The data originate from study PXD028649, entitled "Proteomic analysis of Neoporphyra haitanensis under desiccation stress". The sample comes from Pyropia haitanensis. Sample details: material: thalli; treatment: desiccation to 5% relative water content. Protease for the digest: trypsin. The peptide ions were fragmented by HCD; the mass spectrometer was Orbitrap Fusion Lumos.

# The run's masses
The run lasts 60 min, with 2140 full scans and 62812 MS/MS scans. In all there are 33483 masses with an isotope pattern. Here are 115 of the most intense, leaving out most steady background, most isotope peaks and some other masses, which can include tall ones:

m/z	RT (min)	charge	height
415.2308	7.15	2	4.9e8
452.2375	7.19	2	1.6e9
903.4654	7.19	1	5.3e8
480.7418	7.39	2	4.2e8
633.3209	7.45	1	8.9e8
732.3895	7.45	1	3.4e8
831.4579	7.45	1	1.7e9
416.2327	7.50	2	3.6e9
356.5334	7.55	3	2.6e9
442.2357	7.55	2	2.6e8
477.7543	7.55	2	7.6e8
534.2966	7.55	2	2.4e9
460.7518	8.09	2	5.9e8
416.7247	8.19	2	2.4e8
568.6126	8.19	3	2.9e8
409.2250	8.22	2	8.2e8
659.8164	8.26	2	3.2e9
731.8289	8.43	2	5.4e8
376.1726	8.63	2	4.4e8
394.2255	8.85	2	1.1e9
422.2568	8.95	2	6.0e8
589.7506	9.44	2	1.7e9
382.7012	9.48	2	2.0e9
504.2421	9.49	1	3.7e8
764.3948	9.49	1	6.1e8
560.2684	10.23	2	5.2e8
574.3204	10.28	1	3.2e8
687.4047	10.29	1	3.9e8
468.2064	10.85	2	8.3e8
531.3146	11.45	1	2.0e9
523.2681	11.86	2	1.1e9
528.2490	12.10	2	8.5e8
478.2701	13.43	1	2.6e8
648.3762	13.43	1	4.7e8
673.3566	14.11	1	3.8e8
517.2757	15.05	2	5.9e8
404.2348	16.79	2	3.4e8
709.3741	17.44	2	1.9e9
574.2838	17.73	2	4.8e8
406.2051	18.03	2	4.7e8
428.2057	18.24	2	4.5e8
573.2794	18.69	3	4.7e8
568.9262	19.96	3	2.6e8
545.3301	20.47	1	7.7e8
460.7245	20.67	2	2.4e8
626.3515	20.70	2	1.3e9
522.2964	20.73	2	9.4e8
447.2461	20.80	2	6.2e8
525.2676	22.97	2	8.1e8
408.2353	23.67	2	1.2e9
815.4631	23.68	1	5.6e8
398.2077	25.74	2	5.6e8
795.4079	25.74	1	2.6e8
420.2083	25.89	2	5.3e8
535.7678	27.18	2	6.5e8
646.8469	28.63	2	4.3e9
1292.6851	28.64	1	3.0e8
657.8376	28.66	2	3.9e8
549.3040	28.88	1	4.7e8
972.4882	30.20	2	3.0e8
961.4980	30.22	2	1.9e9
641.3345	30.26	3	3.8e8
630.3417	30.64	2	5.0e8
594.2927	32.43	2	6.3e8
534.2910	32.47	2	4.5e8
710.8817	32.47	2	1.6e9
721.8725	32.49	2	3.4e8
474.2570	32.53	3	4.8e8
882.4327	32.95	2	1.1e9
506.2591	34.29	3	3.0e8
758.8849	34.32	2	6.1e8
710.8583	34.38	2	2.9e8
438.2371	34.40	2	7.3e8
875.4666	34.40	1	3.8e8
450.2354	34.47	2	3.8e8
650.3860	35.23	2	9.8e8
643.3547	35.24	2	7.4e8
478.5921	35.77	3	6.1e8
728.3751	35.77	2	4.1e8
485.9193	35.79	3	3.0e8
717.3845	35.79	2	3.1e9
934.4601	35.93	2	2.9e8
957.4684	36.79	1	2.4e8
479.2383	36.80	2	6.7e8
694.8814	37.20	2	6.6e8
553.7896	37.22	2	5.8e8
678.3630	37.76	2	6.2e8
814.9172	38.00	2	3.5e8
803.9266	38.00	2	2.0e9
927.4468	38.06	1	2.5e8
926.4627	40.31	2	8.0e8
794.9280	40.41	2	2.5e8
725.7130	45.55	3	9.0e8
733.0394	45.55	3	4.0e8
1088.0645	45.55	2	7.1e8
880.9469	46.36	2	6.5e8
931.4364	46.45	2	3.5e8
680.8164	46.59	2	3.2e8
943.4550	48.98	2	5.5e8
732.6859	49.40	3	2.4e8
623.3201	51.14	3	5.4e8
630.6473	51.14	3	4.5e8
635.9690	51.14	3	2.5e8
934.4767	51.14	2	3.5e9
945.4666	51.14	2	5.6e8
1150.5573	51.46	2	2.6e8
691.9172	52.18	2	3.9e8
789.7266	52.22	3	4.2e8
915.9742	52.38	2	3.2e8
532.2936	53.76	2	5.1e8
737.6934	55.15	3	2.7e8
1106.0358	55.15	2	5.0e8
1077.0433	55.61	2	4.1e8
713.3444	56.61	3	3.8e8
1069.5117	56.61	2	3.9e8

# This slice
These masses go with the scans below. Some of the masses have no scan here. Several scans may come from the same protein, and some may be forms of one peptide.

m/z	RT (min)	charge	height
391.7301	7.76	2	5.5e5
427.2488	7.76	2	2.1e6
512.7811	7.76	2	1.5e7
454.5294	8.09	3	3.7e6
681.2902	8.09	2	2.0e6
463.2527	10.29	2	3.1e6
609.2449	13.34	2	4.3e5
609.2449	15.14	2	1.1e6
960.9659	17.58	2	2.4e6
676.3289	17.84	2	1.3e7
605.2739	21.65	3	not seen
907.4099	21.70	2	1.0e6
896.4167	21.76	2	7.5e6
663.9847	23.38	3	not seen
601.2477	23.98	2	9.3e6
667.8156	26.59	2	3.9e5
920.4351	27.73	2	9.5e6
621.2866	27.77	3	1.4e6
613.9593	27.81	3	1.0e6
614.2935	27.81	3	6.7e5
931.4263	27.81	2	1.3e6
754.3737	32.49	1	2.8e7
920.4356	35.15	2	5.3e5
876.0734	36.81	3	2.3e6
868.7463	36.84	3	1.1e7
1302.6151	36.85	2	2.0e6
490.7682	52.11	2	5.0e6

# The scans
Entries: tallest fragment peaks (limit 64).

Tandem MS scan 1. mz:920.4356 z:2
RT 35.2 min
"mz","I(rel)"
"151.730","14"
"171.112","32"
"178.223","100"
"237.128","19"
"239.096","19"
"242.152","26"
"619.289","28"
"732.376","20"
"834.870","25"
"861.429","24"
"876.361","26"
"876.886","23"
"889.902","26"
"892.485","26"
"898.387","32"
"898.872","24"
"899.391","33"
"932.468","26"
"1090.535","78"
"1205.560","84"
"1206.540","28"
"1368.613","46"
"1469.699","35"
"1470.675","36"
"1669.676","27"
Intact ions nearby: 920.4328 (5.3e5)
Fragment annotation: 732.376 (y6); 861.429 (y7 +E); 932.468 (y8 +A); 1090.535 (y10 +GT); 1205.560 (y11 +D); 1368.613 (y12 +Y); 1469.699 (y13 +T); 171.112 (b2 +VA); 242.152 (b3 +A)
Proposed sequence: VAAETYDGTAELSVEER, probability 99%
Source protein: a variant or close relative of Uncharacterized protein (I4F81_000676, A0ACC3BJH8, Pyropia yezoensis)

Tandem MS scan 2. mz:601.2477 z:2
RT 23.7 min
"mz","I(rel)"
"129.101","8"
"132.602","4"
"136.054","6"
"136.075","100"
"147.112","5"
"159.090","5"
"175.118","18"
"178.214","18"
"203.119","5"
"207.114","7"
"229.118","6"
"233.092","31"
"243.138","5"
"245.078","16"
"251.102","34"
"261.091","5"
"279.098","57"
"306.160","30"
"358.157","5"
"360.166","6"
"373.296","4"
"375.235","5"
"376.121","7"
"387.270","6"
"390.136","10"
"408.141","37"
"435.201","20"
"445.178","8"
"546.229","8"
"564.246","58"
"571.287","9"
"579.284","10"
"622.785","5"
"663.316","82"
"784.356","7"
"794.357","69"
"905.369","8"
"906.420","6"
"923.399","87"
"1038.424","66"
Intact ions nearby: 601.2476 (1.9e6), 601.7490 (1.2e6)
Fragment annotation: 175.118 (y1 +R); 306.160 (y2 +M); 435.201 (y3 +E); 564.246 (y4 +E); 663.316 (y5 +V); 794.357 (y6 +M); 923.399 (y7 +E); 1038.424 (y8 +D); 279.098 (b2 +YD); 408.141 (b3 +E); 546.229 (y4-H2O); 261.091 (b2-H2O); 251.102 (a2); 229.118 (VE internal); 245.078 (DE internal); 376.121 (DEM internal); 390.136 (EEM internal); 136.075 (Y immonium)
Proposed sequence: YDEMVEEMR, probability 99%
Source protein: Uncharacterized protein (I4F81_000676, A0ACC3BJH8, Pyropia yezoensis)

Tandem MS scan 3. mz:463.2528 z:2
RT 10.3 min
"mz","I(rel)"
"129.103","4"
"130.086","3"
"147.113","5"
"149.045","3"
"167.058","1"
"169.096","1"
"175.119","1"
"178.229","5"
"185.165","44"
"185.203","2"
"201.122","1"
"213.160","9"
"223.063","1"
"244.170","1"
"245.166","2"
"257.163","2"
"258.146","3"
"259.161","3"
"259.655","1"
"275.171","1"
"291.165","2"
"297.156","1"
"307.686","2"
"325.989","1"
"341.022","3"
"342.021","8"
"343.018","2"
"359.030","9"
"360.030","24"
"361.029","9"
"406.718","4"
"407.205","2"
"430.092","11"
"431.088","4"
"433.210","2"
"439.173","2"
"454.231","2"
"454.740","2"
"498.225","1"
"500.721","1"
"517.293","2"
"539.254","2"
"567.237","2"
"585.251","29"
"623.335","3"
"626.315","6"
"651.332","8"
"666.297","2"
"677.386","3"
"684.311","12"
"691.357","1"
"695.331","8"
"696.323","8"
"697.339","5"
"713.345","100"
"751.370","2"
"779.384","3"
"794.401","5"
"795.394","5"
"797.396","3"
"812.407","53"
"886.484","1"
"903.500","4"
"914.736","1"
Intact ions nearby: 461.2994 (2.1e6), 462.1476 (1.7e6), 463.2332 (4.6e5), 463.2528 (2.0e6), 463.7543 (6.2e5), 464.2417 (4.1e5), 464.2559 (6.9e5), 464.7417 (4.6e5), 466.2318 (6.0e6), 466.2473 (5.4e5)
Fragment annotation: 147.113 (y1 +K); 275.171 (y2 +Q); 626.315 (y5 +SIE(+21.98)); 713.345 (y6 +S); 812.407 (y7 +V); 213.160 (b2 +IV); 651.332 (b6); 779.384 (b7 +Q); 129.103 (y1-H2O); 130.086 (y1-NH3); 257.163 (y2-H2O); 258.146 (y2-NH3); 695.331 (y6-H2O); 696.323 (y6-NH3); 794.401 (y7-H2O); 795.394 (y7-NH3); 185.165 (a2); 623.335 (a6); 454.740 (prec-NH3++); 201.122 (SI internal)
Proposed sequence: IVSSIEQK with a sodium ion in place of a proton (+21.982 Da) (unlocalised), probability 90%
Source protein: Uncharacterized protein (I4F81_000676, A0ACC3BJH8, Pyropia yezoensis)

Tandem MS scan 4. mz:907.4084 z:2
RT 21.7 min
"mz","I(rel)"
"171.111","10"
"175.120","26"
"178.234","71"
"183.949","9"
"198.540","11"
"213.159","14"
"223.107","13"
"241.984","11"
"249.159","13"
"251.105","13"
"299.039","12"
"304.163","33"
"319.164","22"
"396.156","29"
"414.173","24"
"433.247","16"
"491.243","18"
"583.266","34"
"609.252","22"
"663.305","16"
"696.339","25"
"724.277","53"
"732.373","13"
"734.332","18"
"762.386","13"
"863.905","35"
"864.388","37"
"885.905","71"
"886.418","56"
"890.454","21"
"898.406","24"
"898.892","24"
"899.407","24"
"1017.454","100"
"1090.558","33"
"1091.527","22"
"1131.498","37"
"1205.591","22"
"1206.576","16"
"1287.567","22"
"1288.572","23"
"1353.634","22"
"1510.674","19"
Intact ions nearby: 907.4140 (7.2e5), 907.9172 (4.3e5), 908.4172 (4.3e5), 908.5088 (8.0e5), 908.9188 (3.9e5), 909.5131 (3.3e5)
Fragment annotation: 175.120 (y1 +R); 304.163 (y2 +E); 1090.558 (y10); 1205.591 (y11 +D); 171.111 (b2 +VA); 609.252 (b6); 724.277 (b7 +D); 1510.674 (b15); 898.406 (prec-H2O++); 898.892 (prec-NH3++)
Proposed sequence: VAAETDDGTAELSVEER with a sodium ion in place of a proton (+21.982 Da) (unlocalised), probability 35%; else anything else, probability 65%
Source protein: Uncharacterized protein (I4F81_000676, A0ACC3BJH8, Pyropia yezoensis), if the peptide is right

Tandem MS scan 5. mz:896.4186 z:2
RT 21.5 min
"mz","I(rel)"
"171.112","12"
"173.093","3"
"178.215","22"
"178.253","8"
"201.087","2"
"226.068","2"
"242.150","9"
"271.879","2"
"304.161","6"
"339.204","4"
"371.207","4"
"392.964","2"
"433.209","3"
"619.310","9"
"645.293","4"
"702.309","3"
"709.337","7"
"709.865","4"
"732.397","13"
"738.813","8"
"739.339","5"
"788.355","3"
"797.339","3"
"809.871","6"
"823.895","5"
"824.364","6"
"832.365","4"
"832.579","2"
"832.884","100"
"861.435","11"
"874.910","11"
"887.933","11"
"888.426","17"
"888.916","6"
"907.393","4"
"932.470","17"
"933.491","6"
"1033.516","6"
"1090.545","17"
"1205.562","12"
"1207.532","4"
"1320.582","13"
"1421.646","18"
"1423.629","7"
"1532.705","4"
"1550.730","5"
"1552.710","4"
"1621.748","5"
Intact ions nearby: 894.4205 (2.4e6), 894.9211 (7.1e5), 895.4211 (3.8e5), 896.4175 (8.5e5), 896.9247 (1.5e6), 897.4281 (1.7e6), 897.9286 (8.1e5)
Fragment annotation: 304.161 (y2 +ER); 433.209 (y3 +E); 619.310 (y5 +SV); 732.397 (y6 +L); 861.435 (y7 +E); 932.470 (y8 +A); 1033.516 (y9 +T); 1090.545 (y10 +G); 1205.562 (y11 +D); 1320.582 (y12 +D); 1421.646 (y13 +T); 1621.748 (y15 +AE); 171.112 (b2 +VA); 242.150 (b3 +A); 702.309 (y13-H2O++)
Proposed sequence: VAAETDDGTAELSVEER, probability 99%
Source protein: Uncharacterized protein (I4F81_000676, A0ACC3BJH8, Pyropia yezoensis)

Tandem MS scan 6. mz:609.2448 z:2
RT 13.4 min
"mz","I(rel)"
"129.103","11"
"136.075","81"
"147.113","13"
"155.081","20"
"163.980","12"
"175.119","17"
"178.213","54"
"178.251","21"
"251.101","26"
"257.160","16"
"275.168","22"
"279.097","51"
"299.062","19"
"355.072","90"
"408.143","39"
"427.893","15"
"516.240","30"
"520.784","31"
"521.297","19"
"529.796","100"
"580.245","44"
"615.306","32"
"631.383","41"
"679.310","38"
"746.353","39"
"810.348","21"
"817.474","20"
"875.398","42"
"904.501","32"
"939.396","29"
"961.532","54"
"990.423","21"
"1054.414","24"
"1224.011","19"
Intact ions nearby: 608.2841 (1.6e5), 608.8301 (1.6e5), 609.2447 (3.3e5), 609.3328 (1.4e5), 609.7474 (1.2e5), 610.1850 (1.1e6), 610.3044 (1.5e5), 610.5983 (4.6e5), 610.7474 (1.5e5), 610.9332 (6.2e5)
Compared with scan 2, the neutral mass is about 15.99 Da heavier. The peaks in common include scan 2's b2, b3 and y1. Moved by the same mass: scan 2's y4 to 580.245, y5 to 679.310, y6 to 810.348, y7 to 939.396, y8 to 1054.414.
Fragment annotation: 175.119 (y1 +R); 580.245 (y4 +EEM(+15.99)); 679.310 (y5 +V); 810.348 (y6 +M); 939.396 (y7 +E); 1054.414 (y8 +D); 279.097 (b2 +YD); 408.143 (b3 +E); 516.240 (y4-CH4SO); 746.353 (y6-CH4SO); 875.398 (y7-CH4SO); 990.423 (y8-CH4SO); 251.101 (a2); 136.075 (Y immonium)
Proposed sequence: YDEMVEEM(+15.99)R, probability 99%
Source protein: Uncharacterized protein (I4F81_000676, A0ACC3BJH8, Pyropia yezoensis)

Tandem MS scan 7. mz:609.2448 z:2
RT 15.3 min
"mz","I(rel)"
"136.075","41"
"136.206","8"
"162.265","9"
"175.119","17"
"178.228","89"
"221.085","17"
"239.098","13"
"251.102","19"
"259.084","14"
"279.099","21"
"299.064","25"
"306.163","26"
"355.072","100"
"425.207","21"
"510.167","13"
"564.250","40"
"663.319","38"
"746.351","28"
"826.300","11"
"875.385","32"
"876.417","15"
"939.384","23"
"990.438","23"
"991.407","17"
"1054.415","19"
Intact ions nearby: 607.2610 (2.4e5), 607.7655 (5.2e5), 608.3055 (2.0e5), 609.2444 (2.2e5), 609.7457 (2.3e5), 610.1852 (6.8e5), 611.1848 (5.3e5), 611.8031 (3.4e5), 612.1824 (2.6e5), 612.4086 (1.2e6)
The same precursor as scan 6, but 2 min later. A modification may sit on another residue here, which would move the fragments between the two sites. Shared peaks include scan 6's b2, y1, y7 and y8.
Fragment annotation: 175.119 (y1 +R); 306.163 (y2 +M); 564.250 (y4 +EE); 663.319 (y5 +V); 939.384 (y7 +EM(+15.99)); 1054.415 (y8 +D); 279.099 (b2 +YD); 746.351 (y6-CH4SO); 251.102 (a2); 136.075 (Y immonium)
Proposed sequence: YDEM(+15.99)VEEMR, probability 99%
Source protein: Uncharacterized protein (I4F81_000676, A0ACC3BJH8, Pyropia yezoensis)

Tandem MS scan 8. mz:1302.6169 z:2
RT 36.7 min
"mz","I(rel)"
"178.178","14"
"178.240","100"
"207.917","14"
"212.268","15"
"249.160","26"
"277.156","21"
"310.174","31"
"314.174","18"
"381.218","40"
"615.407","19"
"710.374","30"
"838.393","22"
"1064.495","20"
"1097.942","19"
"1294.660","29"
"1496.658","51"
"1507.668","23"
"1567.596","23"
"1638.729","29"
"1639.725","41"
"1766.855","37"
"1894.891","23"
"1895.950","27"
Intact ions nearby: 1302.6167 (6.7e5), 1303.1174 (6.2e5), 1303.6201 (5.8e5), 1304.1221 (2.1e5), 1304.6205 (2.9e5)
Fragment annotation: 310.174 (y2 +YK); 381.218 (y3 +A); 710.374 (y6 +SLE); 1064.495 (y19++); 277.156 (b2 +YL); 1496.658 (b13); 1638.729 (b15 +AA); 1894.891 (b17 +QQ); 838.393 (y15-H2O++); 249.160 (a2); 1639.725 (b15 13C)
Proposed sequence: YLAEFSAEADRQDAAQQSLEAYK, probability 90%
Source protein: a variant or close relative of Uncharacterized protein (I4F81_000676, A0ACC3BJH8, Pyropia yezoensis)

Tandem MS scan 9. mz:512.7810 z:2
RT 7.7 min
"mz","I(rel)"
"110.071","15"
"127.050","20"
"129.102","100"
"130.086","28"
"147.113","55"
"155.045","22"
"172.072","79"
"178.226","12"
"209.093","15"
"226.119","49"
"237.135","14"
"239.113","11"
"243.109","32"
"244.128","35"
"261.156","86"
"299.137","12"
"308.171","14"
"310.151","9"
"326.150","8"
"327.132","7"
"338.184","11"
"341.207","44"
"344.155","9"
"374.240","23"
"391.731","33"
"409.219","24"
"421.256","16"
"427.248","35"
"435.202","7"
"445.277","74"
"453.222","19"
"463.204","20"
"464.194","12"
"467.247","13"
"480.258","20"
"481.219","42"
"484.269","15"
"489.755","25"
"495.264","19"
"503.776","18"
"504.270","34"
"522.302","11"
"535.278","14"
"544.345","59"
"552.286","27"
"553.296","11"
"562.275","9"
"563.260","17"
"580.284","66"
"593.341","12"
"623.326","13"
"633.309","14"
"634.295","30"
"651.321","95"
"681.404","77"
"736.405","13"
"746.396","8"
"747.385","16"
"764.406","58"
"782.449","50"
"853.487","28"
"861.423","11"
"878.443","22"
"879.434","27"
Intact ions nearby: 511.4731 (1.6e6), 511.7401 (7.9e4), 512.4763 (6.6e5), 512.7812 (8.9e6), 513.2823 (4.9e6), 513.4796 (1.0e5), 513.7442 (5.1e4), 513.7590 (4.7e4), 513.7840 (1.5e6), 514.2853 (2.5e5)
Fragment annotation: 147.113 (y1 +K); 261.156 (y2 +N); 374.240 (y3 +I); 445.277 (y4 +A); 544.345 (y5 +V); 681.404 (y6 +H); 341.207 (y6++); 782.449 (y7 +T); 391.731 (y7++); 853.487 (y8 +A); 427.248 (y8++); 484.269 (y9++ +N); 172.072 (b2 +GN); 243.109 (b3 +A); 344.155 (b4 +T); 481.219 (b5 +H); 580.284 (b6 +V); 651.321 (b7 +A); 764.406 (b8 +I); 878.443 (b9 +N); 129.102 (y1-H2O); 130.086 (y1-NH3); 244.128 (y2-NH3); 155.045 (b2-NH3); 326.150 (b4-H2O); 327.132 (b4-NH3); 463.204 (b5-H2O); 464.194 (b5-NH3); 562.275 (b6-H2O); 563.260 (b6-NH3); 633.309 (b7-H2O); 634.295 (b7-NH3); 746.396 (b8-H2O); 747.385 (b8-NH3); 861.423 (b9-NH3); 453.222 (a5); 552.286 (a6); 623.326 (a7); 736.405 (a8); 503.776 (prec-H2O++); 504.270 (prec-NH3++); 237.135 (HV internal); 239.113 (TH internal); 308.171 (HVA internal); 310.151 (ATH internal); 338.184 (THV internal); 409.219 (ATHV internal); 421.256 (HVAI internal); 110.071 (H immonium)
Proposed sequence: GNATHVAINK, probability 99%
Source protein: Uncharacterized protein (I4F81_000676, A0ACC3BJH8, Pyropia yezoensis)

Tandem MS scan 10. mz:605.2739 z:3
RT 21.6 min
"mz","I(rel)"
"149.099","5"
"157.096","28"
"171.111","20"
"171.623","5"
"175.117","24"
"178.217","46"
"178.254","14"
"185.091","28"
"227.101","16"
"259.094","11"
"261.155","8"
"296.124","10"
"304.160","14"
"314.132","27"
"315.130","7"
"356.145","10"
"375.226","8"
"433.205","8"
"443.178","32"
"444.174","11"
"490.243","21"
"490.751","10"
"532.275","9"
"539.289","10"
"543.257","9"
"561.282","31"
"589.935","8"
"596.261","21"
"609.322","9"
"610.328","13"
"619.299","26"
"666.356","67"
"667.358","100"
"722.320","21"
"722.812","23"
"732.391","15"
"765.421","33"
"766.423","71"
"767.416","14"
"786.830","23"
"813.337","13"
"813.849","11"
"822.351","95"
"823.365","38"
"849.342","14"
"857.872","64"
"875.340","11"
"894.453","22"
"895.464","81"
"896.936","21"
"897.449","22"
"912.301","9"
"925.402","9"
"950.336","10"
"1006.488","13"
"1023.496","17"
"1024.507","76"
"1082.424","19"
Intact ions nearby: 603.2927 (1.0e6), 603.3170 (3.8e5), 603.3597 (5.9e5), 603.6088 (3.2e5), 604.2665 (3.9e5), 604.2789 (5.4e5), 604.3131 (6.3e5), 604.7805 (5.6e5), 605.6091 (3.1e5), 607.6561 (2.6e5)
Against scan 5, the neutral mass is about 21.98 Da heavier. The peaks in common include scan 5's b2, y2, y3, y5 and y6.
Fragment annotation: 175.117 (y1 +R); 304.160 (y2 +E); 433.205 (y3 +E); 532.275 (y4 +V); 619.299 (y5 +S); 732.391 (y6 +L); 722.320 (y13++); 786.830 (y14++ +E); 822.351 (y15++ +A); 857.872 (y16++ +A); 171.111 (b2 +VA); 1082.424 (b11); 813.337 (y15-H2O++); 813.849 (y15-NH3++)
Proposed sequence: VAAETDDGTAELSVEER and a sodium ion in place of a proton (+21.982 Da), position not fixed by the fragments, probability 90%
Source protein: Uncharacterized protein (I4F81_000676, A0ACC3BJH8, Pyropia yezoensis)

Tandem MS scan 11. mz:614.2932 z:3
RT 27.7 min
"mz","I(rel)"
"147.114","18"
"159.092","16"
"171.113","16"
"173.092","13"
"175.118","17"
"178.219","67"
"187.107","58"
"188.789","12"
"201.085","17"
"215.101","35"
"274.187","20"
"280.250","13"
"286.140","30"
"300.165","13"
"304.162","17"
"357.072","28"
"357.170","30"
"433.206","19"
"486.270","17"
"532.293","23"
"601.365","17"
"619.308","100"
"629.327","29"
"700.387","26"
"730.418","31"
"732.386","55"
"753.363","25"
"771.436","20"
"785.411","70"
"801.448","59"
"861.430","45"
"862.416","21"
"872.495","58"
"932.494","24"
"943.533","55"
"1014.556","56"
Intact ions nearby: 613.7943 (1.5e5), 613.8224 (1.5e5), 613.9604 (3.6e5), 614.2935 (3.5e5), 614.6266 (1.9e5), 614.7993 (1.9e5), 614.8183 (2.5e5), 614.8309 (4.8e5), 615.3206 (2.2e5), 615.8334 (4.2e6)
Fragment annotation: 175.118 (y1 +R); 304.162 (y2 +E); 433.206 (y3 +E); 619.308 (y5 +SV); 732.386 (y6 +L); 861.430 (y7 +E); 171.113 (b2 +VA)
Proposed sequence: VAAETYDGTAELSVEER with an M+1 precursor, probability 90%
Source protein: a variant or close relative of Uncharacterized protein (I4F81_000676, A0ACC3BJH8, Pyropia yezoensis)

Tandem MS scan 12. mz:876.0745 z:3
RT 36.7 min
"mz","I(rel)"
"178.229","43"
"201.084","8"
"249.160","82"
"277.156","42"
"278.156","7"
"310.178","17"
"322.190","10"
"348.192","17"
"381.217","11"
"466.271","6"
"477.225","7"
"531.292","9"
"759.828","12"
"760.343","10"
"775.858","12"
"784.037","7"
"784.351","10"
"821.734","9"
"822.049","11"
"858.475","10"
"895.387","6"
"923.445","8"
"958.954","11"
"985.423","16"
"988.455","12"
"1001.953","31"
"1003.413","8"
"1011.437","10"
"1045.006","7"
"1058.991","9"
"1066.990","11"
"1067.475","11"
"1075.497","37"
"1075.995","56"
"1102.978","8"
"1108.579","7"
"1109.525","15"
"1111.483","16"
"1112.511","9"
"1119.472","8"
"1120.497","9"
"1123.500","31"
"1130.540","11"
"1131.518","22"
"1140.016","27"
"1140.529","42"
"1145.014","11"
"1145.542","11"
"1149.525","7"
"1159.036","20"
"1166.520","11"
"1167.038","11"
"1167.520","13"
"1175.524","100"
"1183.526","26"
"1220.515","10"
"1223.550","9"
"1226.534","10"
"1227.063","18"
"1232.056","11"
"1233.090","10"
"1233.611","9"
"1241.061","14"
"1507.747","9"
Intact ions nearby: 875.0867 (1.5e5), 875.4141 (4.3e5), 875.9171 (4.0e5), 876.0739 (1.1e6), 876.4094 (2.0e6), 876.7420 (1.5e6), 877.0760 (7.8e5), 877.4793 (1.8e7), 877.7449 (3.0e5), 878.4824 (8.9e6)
Fragment annotation: 310.178 (y2 +YK); 381.217 (y3 +A); 1108.579 (y10); 1507.747 (y13 +RQD); 1001.953 (y18++); 1075.497 (y19++ +F); 1140.016 (y20++ +E); 760.343 (y20+++); 1175.524 (y21++ +A); 1232.056 (y22++ +L); 277.156 (b2 +YL); 348.192 (b3 +A); 1119.472 (b10); 759.828 (b13++ +RQD); 1058.991 (b19++); 1123.500 (b20++ +E); 1159.036 (b21++ +A); 1066.990 (y19-NH3++); 1131.518 (y20-NH3++); 1166.520 (y21-H2O++); 1167.038 (y21-NH3++); 1223.550 (y22-NH3++); 249.160 (a2); 1075.995 (y19++ 13C)
Proposed sequence: YLAEFSAEADRQDAAQQSLEAYK and a sodium ion in place of a proton (+21.982 Da), position not fixed by the fragments, probability 40%; else anything else, probability 60%
Source protein: a variant or close relative of Uncharacterized protein (I4F81_000676, A0ACC3BJH8, Pyropia yezoensis), if the peptide is right

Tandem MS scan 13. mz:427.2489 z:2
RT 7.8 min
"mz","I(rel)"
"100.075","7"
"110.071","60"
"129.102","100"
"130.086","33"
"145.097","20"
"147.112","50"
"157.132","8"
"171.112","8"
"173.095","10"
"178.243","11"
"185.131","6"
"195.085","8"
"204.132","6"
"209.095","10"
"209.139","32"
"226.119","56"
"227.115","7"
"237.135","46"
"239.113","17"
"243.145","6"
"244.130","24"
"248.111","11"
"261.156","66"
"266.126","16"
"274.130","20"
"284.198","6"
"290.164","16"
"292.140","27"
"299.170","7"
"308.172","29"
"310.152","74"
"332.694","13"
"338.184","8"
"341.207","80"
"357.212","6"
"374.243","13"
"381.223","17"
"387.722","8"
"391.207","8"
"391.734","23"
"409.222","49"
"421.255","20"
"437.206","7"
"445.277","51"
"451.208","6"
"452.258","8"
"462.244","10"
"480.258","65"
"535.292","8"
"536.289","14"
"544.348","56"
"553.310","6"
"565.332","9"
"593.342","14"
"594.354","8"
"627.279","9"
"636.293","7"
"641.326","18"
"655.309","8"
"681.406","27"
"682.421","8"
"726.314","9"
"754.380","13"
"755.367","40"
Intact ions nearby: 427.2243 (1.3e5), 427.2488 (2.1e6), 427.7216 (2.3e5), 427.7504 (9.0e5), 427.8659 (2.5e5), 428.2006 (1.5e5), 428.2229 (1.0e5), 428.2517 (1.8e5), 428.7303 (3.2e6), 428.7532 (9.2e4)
Against scan 9, this peptide measures about 171.06 Da lighter. The two peak together, so the shorter may have broken off the longer in the ion source. The peaks in common include scan 9's y1, y2, y3, y4, y5, y6, y6++ and y7++. Moved by the same mass: scan 9's b4 to 173.095 (b2 here), b5 to 310.152 (b3 here), b6 to 409.222 (b4 here), b7 to 480.258 (b5 here), b8 to 593.342 (b6 here).
Fragment annotation: 147.112 (y1 +K); 261.156 (y2 +N); 374.243 (y3 +I); 445.277 (y4 +A); 544.348 (y5 +V); 681.406 (y6 +H); 341.207 (y6++); 391.734 (y7++ +T); 173.095 (b2 +AT); 310.152 (b3 +H); 409.222 (b4 +V); 480.258 (b5 +A); 593.342 (b6 +I); 129.102 (y1-H2O); 130.086 (y1-NH3); 243.145 (y2-H2O); 244.130 (y2-NH3); 357.212 (y3-NH3); 332.694 (y6-NH3++); 292.140 (b3-H2O); 391.207 (b4-H2O); 462.244 (b5-H2O); 145.097 (a2); 381.223 (a4); 157.132 (AI-CO internal); 171.112 (VA internal); 185.131 (AI internal); 209.139 (HV-CO internal); 237.135 (HV internal); 239.113 (TH internal); 284.198 (VAI internal); 299.170 (AIN internal); 308.172 (HVA internal); 338.184 (THV internal); 421.255 (HVAI internal); 110.071 (H immonium)
Proposed sequence: ATHVAINK, probability 99%
Source protein: Uncharacterized protein (I4F81_000676, A0ACC3BJH8, Pyropia yezoensis)

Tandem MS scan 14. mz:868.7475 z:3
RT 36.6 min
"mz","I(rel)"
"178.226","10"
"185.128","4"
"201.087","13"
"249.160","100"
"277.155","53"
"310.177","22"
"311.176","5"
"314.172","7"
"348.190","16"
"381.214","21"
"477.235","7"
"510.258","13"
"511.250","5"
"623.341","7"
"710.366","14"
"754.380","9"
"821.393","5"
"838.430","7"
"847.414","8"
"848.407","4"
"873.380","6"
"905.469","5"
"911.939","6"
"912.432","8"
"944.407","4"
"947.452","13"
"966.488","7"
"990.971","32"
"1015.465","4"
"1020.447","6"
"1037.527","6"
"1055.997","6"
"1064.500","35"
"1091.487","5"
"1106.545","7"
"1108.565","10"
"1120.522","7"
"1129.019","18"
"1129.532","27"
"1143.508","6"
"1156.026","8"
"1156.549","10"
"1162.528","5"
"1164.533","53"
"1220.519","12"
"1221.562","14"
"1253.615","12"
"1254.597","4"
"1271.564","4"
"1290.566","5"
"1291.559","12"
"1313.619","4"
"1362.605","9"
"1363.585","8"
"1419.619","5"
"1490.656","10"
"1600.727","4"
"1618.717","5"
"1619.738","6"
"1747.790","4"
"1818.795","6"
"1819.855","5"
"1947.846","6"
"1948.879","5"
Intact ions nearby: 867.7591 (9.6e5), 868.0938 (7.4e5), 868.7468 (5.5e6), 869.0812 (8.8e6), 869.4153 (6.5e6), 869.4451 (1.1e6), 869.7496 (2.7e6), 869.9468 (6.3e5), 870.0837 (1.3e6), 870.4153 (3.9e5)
The same neutral mass as scan 8, in a different charge state and at about the same time. Shared peaks include scan 8's b2, y2, y3, y6 and y19++.
Fragment annotation: 310.177 (y2 +YK); 381.214 (y3 +A); 510.258 (y4 +E); 623.341 (y5 +L); 710.366 (y6 +S); 838.430 (y7 +Q); 966.488 (y8 +Q); 1037.527 (y9 +A); 1108.565 (y10 +A); 754.380 (y13++ +RQD); 847.414 (y15++ +AD); 911.939 (y16++ +E); 947.452 (y17++ +A); 990.971 (y18++ +S); 1064.500 (y19++ +F); 1129.019 (y20++ +E); 1164.533 (y21++ +A); 277.155 (b2 +YL); 348.190 (b3 +A); 477.235 (b4 +E); 1055.997 (y19-NH3++); 1120.522 (y20-NH3++); 1156.026 (y21-NH3++); 249.160 (a2); 185.128 (LA internal); 201.087 (AE internal); 314.172 (LAE internal); 912.432 (y16++ 13C)
Proposed sequence: YLAEFSAEADRQDAAQQSLEAYK, probability 99%
Source protein: a variant or close relative of Uncharacterized protein (I4F81_000676, A0ACC3BJH8, Pyropia yezoensis)

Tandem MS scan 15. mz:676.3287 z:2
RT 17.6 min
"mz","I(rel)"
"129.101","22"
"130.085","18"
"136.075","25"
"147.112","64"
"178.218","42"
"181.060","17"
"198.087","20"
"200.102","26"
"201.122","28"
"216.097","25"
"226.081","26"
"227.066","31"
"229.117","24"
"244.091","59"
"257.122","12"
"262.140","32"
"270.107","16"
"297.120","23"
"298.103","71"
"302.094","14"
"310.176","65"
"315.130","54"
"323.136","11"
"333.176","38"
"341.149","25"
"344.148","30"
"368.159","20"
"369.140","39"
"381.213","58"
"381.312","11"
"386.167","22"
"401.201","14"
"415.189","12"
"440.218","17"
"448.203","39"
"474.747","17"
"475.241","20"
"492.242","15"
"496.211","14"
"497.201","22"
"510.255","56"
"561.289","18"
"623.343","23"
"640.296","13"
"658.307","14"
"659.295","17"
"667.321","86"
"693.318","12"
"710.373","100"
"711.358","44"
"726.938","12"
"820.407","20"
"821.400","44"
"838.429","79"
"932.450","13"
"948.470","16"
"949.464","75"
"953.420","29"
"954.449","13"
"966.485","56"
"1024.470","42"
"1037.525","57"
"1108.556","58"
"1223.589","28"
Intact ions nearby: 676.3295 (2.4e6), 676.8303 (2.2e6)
Compared with scan 8, this peptide measures about 1252.58 Da lighter. Recurring here: scan 8's y2, y3 and y6.
Fragment annotation: 147.112 (y1 +K); 310.176 (y2 +Y); 381.213 (y3 +A); 510.255 (y4 +E); 623.343 (y5 +L); 710.373 (y6 +S); 838.429 (y7 +Q); 966.485 (y8 +Q); 1037.525 (y9 +A); 1108.556 (y10 +A); 1223.589 (y11 +D); 244.091 (b2 +QD); 315.130 (b3 +A); 386.167 (b4 +A); 129.101 (y1-H2O); 130.085 (y1-NH3); 492.242 (y4-H2O); 820.407 (y7-H2O); 821.400 (y7-NH3); 948.470 (y8-H2O); 949.464 (y8-NH3); 474.747 (y8-H2O++); 475.241 (y8-NH3++); 226.081 (b2-H2O); 227.066 (b2-NH3); 297.120 (b3-H2O); 298.103 (b3-NH3); 368.159 (b4-H2O); 369.140 (b4-NH3); 496.211 (b5-H2O); 497.201 (b5-NH3); 953.420 (b9-H2O); 1024.470 (b10-H2O); 216.097 (a2); 667.321 (prec-H2O++); 200.102 (AQ internal); 201.122 (SL internal); 257.122 (QQ internal); 401.201 (SLEA internal); 136.075 (Y immonium)
Proposed sequence: QDAAQQSLEAYK, probability 99%
Source protein: a variant or close relative of Uncharacterized protein (I4F81_000676, A0ACC3BJH8, Pyropia yezoensis)

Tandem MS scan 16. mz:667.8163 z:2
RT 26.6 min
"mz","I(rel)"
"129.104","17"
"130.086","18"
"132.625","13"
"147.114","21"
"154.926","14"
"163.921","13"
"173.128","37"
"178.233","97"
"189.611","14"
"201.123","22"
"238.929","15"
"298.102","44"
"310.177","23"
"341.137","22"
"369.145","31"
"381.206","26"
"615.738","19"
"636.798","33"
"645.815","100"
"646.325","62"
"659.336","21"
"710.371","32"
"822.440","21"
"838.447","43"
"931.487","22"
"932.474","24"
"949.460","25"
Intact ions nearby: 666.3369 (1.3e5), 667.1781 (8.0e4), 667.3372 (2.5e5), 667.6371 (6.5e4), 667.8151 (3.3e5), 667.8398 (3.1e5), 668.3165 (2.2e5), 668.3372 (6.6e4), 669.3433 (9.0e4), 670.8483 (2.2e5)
Compared with scan 15, this peptide measures about 17.02 Da lighter. Recurring here: that scan's y1, y2, y3, y6 and y7. Shifted by that mass: scan 15's b3 to 298.102, b4 to 369.145.
Fragment annotation: 147.114 (y1 +K); 310.177 (y2 +Y); 381.206 (y3 +A); 710.371 (y6 +SLE); 838.447 (y7 +Q); 298.102 (b3 +(-17.03)-QDA); 369.145 (b4 +A); 129.104 (y1-H2O); 130.086 (y1-NH3); 949.460 (y8-NH3)
Proposed sequence: (-17.03)-QDAAQQSLEAYK, probability 99%
Source protein: a variant or close relative of Uncharacterized protein (I4F81_000676, A0ACC3BJH8, Pyropia yezoensis)

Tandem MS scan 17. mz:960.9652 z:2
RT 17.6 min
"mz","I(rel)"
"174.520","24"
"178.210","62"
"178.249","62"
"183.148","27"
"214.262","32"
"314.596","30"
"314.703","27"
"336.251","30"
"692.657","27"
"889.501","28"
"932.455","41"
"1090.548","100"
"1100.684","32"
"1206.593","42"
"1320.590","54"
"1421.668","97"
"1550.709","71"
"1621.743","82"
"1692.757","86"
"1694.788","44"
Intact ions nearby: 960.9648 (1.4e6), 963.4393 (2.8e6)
Fragment annotation: 932.455 (y8); 1090.548 (y10 +GT); 1320.590 (y12 +DD); 1421.668 (y13 +T); 1550.709 (y14 +E); 1621.743 (y15 +A); 1692.757 (y16 +A)
Proposed sequence: KVAAETDDGTAELSVEER with an M+1 precursor, probability 90%
Source protein: Uncharacterized protein (I4F81_000676, A0ACC3BJH8, Pyropia yezoensis)

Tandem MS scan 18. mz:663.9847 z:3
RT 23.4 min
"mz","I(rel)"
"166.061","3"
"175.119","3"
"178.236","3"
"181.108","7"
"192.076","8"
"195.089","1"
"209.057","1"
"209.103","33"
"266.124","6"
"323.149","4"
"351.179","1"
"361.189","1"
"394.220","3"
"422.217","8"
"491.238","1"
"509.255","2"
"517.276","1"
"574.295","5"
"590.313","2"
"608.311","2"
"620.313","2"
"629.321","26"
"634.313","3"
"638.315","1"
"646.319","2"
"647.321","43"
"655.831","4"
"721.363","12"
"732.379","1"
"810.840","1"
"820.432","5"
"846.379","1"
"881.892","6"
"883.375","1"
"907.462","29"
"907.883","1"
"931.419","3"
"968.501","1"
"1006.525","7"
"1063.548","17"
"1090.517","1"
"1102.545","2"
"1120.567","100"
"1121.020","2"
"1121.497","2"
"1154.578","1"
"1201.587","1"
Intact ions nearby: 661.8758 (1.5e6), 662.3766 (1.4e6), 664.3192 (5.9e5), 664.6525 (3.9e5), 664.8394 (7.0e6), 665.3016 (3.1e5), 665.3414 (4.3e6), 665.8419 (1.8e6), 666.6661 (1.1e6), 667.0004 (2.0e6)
Fragment annotation: 175.119 (y1 +R); 732.379 (y6); 1090.517 (y10); 810.840 (y14++); 846.379 (y15++ +A); 881.892 (y16++ +A); 931.419 (y17++ +V); 422.217 (y7-H2O++); 883.375 (b8-NH3)
Proposed sequence: KVAAETYDGTAELSVEER with a sodium ion in place of a proton (+21.982 Da); the site is not settled, probability 40%; else anything else, probability 60%
Source protein: a variant or close relative of Uncharacterized protein (I4F81_000676, A0ACC3BJH8, Pyropia yezoensis), if the peptide is right

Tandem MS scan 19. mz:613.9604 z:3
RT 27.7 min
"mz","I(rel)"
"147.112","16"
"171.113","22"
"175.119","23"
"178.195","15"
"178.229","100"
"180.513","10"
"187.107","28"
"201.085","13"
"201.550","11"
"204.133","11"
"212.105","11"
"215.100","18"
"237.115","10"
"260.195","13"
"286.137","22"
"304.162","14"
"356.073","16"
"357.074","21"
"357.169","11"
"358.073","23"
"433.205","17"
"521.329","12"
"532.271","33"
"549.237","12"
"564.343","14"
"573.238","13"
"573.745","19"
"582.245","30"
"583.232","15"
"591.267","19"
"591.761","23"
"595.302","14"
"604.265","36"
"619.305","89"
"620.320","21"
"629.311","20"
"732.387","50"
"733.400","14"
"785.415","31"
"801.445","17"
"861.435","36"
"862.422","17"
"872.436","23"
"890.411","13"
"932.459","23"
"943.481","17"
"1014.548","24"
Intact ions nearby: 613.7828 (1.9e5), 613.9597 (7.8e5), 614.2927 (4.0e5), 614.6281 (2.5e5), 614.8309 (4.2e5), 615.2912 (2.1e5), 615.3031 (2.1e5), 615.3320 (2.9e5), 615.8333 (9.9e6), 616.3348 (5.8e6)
The same neutral mass as scan 1, in a different charge state, but 7 min earlier. Shared peaks include that scan's b2, y6, y7 and y8.
Fragment annotation: 175.119 (y1 +R); 304.162 (y2 +E); 433.205 (y3 +E); 532.271 (y4 +V); 619.305 (y5 +S); 732.387 (y6 +L); 861.435 (y7 +E); 932.459 (y8 +A); 171.113 (b2 +VA)
Proposed sequence: VAAETYDGTAELSVEER, probability 99%
Source protein: a variant or close relative of Uncharacterized protein (I4F81_000676, A0ACC3BJH8, Pyropia yezoensis)

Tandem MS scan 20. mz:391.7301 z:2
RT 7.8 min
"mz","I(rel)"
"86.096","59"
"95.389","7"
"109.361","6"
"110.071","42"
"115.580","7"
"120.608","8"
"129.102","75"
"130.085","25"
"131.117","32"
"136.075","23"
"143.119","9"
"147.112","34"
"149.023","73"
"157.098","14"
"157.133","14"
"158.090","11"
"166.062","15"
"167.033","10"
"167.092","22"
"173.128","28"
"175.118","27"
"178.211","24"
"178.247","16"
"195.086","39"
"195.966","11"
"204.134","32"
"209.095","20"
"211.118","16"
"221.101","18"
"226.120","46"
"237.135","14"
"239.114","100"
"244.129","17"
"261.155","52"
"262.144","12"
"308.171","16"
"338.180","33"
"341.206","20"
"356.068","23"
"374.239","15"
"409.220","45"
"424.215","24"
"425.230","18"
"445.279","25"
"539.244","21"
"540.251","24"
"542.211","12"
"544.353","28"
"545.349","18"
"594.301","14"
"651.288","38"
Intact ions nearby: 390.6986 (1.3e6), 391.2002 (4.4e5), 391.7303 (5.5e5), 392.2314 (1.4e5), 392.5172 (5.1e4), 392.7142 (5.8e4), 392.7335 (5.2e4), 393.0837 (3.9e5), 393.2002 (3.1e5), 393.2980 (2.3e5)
Relative to scan 13, the neutral mass is about 71.04 Da lighter. The two peak together, so the shorter may have broken off the longer in the ion source. The peaks in common include scan 13's y1, y2, y3, y4, y5 and y6++. Moved by the same mass: scan 13's b3 to 239.114 (b2 here), b4 to 338.180 (b3 here), b5 to 409.220 (b4 here).
Fragment annotation: 147.112 (y1 +K); 261.155 (y2 +N); 374.239 (y3 +I); 445.279 (y4 +A); 544.353 (y5 +V); 341.206 (y6++ +H); 239.114 (b2 +TH); 338.180 (b3 +V); 409.220 (b4 +A); 129.102 (y1-H2O); 130.085 (y1-NH3); 244.129 (y2-NH3); 221.101 (b2-H2O); 211.118 (a2); 308.171 (HVA internal); 86.096 (L/I immonium); 110.071 (H immonium)
Proposed sequence: THVAINK, probability 99%
Source protein: Uncharacterized protein (I4F81_000676, A0ACC3BJH8, Pyropia yezoensis)

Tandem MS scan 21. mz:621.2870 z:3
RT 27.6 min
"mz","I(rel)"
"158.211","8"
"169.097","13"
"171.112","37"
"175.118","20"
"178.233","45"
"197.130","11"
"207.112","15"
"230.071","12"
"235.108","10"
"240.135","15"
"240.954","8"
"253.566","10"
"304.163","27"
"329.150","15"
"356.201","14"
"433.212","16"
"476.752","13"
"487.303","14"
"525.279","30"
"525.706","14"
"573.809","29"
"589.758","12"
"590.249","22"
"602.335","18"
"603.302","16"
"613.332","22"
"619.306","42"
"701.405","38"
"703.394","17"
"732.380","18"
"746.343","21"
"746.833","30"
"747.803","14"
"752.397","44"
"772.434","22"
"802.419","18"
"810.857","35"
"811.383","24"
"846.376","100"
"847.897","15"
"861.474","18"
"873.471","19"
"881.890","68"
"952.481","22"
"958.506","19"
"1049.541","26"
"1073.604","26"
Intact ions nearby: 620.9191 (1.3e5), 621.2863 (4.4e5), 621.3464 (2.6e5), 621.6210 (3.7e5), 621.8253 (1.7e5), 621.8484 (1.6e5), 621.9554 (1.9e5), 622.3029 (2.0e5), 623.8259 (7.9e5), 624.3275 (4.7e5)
Relative to scan 19, the neutral mass is about 21.98 Da heavier. Shared peaks include scan 19's b2, y1, y2, y3, y5 and y6.
Fragment annotation: 175.118 (y1 +R); 304.163 (y2 +E); 433.212 (y3 +E); 619.306 (y5 +SV); 732.380 (y6 +L); 746.343 (y13++); 810.857 (y14++ +E); 846.376 (y15++ +A); 881.890 (y16++ +A); 171.112 (b2 +VA)
Proposed sequence: VAAETYDGTAELSVEER and a sodium ion in place of a proton (+21.982 Da), position not fixed by the fragments, probability 90%
Source protein: a variant or close relative of Uncharacterized protein (I4F81_000676, A0ACC3BJH8, Pyropia yezoensis)

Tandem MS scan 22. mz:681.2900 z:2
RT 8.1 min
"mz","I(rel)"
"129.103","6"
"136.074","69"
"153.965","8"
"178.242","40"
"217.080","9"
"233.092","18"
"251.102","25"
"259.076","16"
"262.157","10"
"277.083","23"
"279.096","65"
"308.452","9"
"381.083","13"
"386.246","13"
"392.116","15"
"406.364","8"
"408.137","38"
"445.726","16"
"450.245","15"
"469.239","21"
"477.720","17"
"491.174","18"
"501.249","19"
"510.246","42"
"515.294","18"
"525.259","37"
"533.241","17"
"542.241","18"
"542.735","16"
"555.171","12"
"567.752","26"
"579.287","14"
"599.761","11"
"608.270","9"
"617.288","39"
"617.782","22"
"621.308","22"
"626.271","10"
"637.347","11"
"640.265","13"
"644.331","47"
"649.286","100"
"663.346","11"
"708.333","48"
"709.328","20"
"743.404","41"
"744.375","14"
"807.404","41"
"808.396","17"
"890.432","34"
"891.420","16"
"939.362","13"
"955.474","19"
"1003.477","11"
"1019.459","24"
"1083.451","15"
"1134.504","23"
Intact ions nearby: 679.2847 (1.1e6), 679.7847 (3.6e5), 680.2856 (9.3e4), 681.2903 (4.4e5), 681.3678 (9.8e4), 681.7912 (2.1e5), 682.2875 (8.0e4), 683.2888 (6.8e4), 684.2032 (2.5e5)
Against scan 7, this peptide measures about 144.09 Da heavier. The peaks in common include scan 7's b2. Shifted by that mass: scan 7's y2 to 450.245 (y3 here), y4 to 708.333 (y5 here), y5 to 807.404 (y6 here).
Fragment annotation: 450.245 (y3 +M(+15.99)RK); 579.287 (y4 +E); 708.333 (y5 +E); 807.404 (y6 +V); 477.720 (y7++ +M(+15.99)); 542.241 (y8++ +E); 599.761 (y9++ +D); 279.096 (b2 +YD); 408.137 (b3 +E); 555.171 (b4 +M(+15.99)); 129.103 (y1-H2O); 386.246 (y3-CH4SO); 515.294 (y4-CH4SO); 644.331 (y5-CH4SO); 743.404 (y6-CH4SO); 890.432 (y7-CH4SO); 510.246 (y8-CH4SO++); 533.241 (y8-H2O++); 1134.504 (y9-CH4SO); 567.752 (y9-CH4SO++); 491.174 (b4-CH4SO); 251.102 (a2); 649.286 (prec-CH4SO++); 136.074 (Y immonium)
Proposed sequence: YDEM(+15.99)VEEM(+15.99)RK, probability 99%
Source protein: Uncharacterized protein (I4F81_000676, A0ACC3BJH8, Pyropia yezoensis)

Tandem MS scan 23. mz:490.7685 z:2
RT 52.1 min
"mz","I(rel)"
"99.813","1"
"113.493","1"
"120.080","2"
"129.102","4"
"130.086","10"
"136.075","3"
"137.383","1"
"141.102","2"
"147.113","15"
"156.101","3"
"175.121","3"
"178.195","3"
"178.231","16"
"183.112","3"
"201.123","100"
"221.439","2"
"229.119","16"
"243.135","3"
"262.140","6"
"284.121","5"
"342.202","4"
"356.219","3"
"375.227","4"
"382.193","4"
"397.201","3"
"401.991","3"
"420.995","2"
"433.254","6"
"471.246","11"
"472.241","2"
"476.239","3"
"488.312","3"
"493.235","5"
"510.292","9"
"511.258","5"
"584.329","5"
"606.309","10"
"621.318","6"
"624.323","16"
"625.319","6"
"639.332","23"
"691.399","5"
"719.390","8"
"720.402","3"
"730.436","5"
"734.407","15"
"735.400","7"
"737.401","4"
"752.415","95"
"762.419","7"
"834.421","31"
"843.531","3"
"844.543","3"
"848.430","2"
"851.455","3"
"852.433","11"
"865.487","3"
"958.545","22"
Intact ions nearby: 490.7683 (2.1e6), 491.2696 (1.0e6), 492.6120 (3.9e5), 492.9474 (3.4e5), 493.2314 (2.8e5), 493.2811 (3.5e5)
Fragment annotation: 147.113 (y1 +K); 262.140 (y2 +D); 375.227 (y3 +L); 488.312 (y4 +I); 639.332 (y5 +E(+21.98)); 752.415 (y6 +L); 433.254 (y7++ +I); 229.119 (b2 +DI); 342.202 (b3 +L); 606.309 (b5 +E(+21.98)I); 719.390 (b6 +L); 834.421 (b7 +D); 129.102 (y1-H2O); 130.086 (y1-NH3); 621.318 (y5-H2O); 734.407 (y6-H2O); 735.400 (y6-NH3); 201.123 (a2); 691.399 (a6)
Proposed sequence: DILEILDK with a sodium ion in place of a proton (+21.982 Da); the site is not settled, probability 90%
Source protein: Uncharacterized protein (I4F81_000676, A0ACC3BJH8, Pyropia yezoensis)

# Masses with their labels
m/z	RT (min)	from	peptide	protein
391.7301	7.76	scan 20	THVAINK	Uncharacterized protein (A0ACC3BJH8)
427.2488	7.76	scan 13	ATHVAINK	Uncharacterized protein (A0ACC3BJH8)
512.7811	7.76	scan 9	GNATHVAINK	Uncharacterized protein (A0ACC3BJH8)
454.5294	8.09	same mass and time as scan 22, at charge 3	YDEM(+15.99)VEEM(+15.99)RK	Uncharacterized protein (A0ACC3BJH8)
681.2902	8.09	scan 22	YDEM(+15.99)VEEM(+15.99)RK	Uncharacterized protein (A0ACC3BJH8)
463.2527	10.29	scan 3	IVSSIEQK + a sodium ion in place of a proton (+21.982 Da) (site open)	Uncharacterized protein (A0ACC3BJH8)
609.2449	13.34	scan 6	YDEMVEEM(+15.99)R	Uncharacterized protein (A0ACC3BJH8)
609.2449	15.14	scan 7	YDEM(+15.99)VEEMR	Uncharacterized protein (A0ACC3BJH8)
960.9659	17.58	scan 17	KVAAETDDGTAELSVEER with an M+1 precursor	Uncharacterized protein (A0ACC3BJH8)
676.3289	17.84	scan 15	QDAAQQSLEAYK	a variant or close relative of Uncharacterized protein (A0ACC3BJH8)
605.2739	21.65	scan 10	VAAETDDGTAELSVEER and a sodium ion in place of a proton (+21.982 Da), position not fixed by the fragments	Uncharacterized protein (A0ACC3BJH8)
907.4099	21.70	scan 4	VAAETDDGTAELSVEER with a sodium ion in place of a proton (+21.982 Da) (unlocalised) (only a guess)	Uncharacterized protein (A0ACC3BJH8), if the peptide is right
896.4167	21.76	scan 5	VAAETDDGTAELSVEER	Uncharacterized protein (A0ACC3BJH8)
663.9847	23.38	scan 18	KVAAETYDGTAELSVEER, carrying a sodium ion in place of a proton (+21.982 Da) at an undetermined site (only a guess)	a variant or close relative of Uncharacterized protein (A0ACC3BJH8), if the peptide is right
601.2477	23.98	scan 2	YDEMVEEMR	Uncharacterized protein (A0ACC3BJH8)
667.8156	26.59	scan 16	(-17.03)-QDAAQQSLEAYK	a variant or close relative of Uncharacterized protein (A0ACC3BJH8)
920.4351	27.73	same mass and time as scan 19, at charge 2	VAAETYDGTAELSVEER	a variant or close relative of Uncharacterized protein (A0ACC3BJH8)
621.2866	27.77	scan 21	VAAETYDGTAELSVEER, carrying a sodium ion in place of a proton (+21.982 Da) at an undetermined site	a variant or close relative of Uncharacterized protein (A0ACC3BJH8)
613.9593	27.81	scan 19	VAAETYDGTAELSVEER	a variant or close relative of Uncharacterized protein (A0ACC3BJH8)
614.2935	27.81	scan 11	VAAETYDGTAELSVEER with an M+1 precursor	a variant or close relative of Uncharacterized protein (A0ACC3BJH8)
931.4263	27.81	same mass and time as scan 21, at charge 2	VAAETYDGTAELSVEER + a sodium ion in place of a proton (+21.982 Da) (site open)	a variant or close relative of Uncharacterized protein (A0ACC3BJH8)
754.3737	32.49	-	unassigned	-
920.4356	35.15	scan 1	VAAETYDGTAELSVEER	a variant or close relative of Uncharacterized protein (A0ACC3BJH8)
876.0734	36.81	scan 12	YLAEFSAEADRQDAAQQSLEAYK with a sodium ion in place of a proton (+21.982 Da) (unlocalised) (only a guess)	a variant or close relative of Uncharacterized protein (A0ACC3BJH8), if the peptide is right
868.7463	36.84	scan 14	YLAEFSAEADRQDAAQQSLEAYK	a variant or close relative of Uncharacterized protein (A0ACC3BJH8)
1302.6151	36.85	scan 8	YLAEFSAEADRQDAAQQSLEAYK	a variant or close relative of Uncharacterized protein (A0ACC3BJH8)
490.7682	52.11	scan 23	DILEILDK plus a sodium ion in place of a proton (+21.982 Da), site not determined	Uncharacterized protein (A0ACC3BJH8)

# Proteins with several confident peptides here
- Scans 1, 2, 3, 5, 6, 7, 8, 9, 10, 11, 13, 14, 15, 16, 17, 19, 20, 21, 22 and 23: 12 peptides of Uncharacterized protein (I4F81_000676, A0ACC3BJH8, Pyropia yezoensis) or of its close relatives. Scans 4, 12 and 18 may belong here too.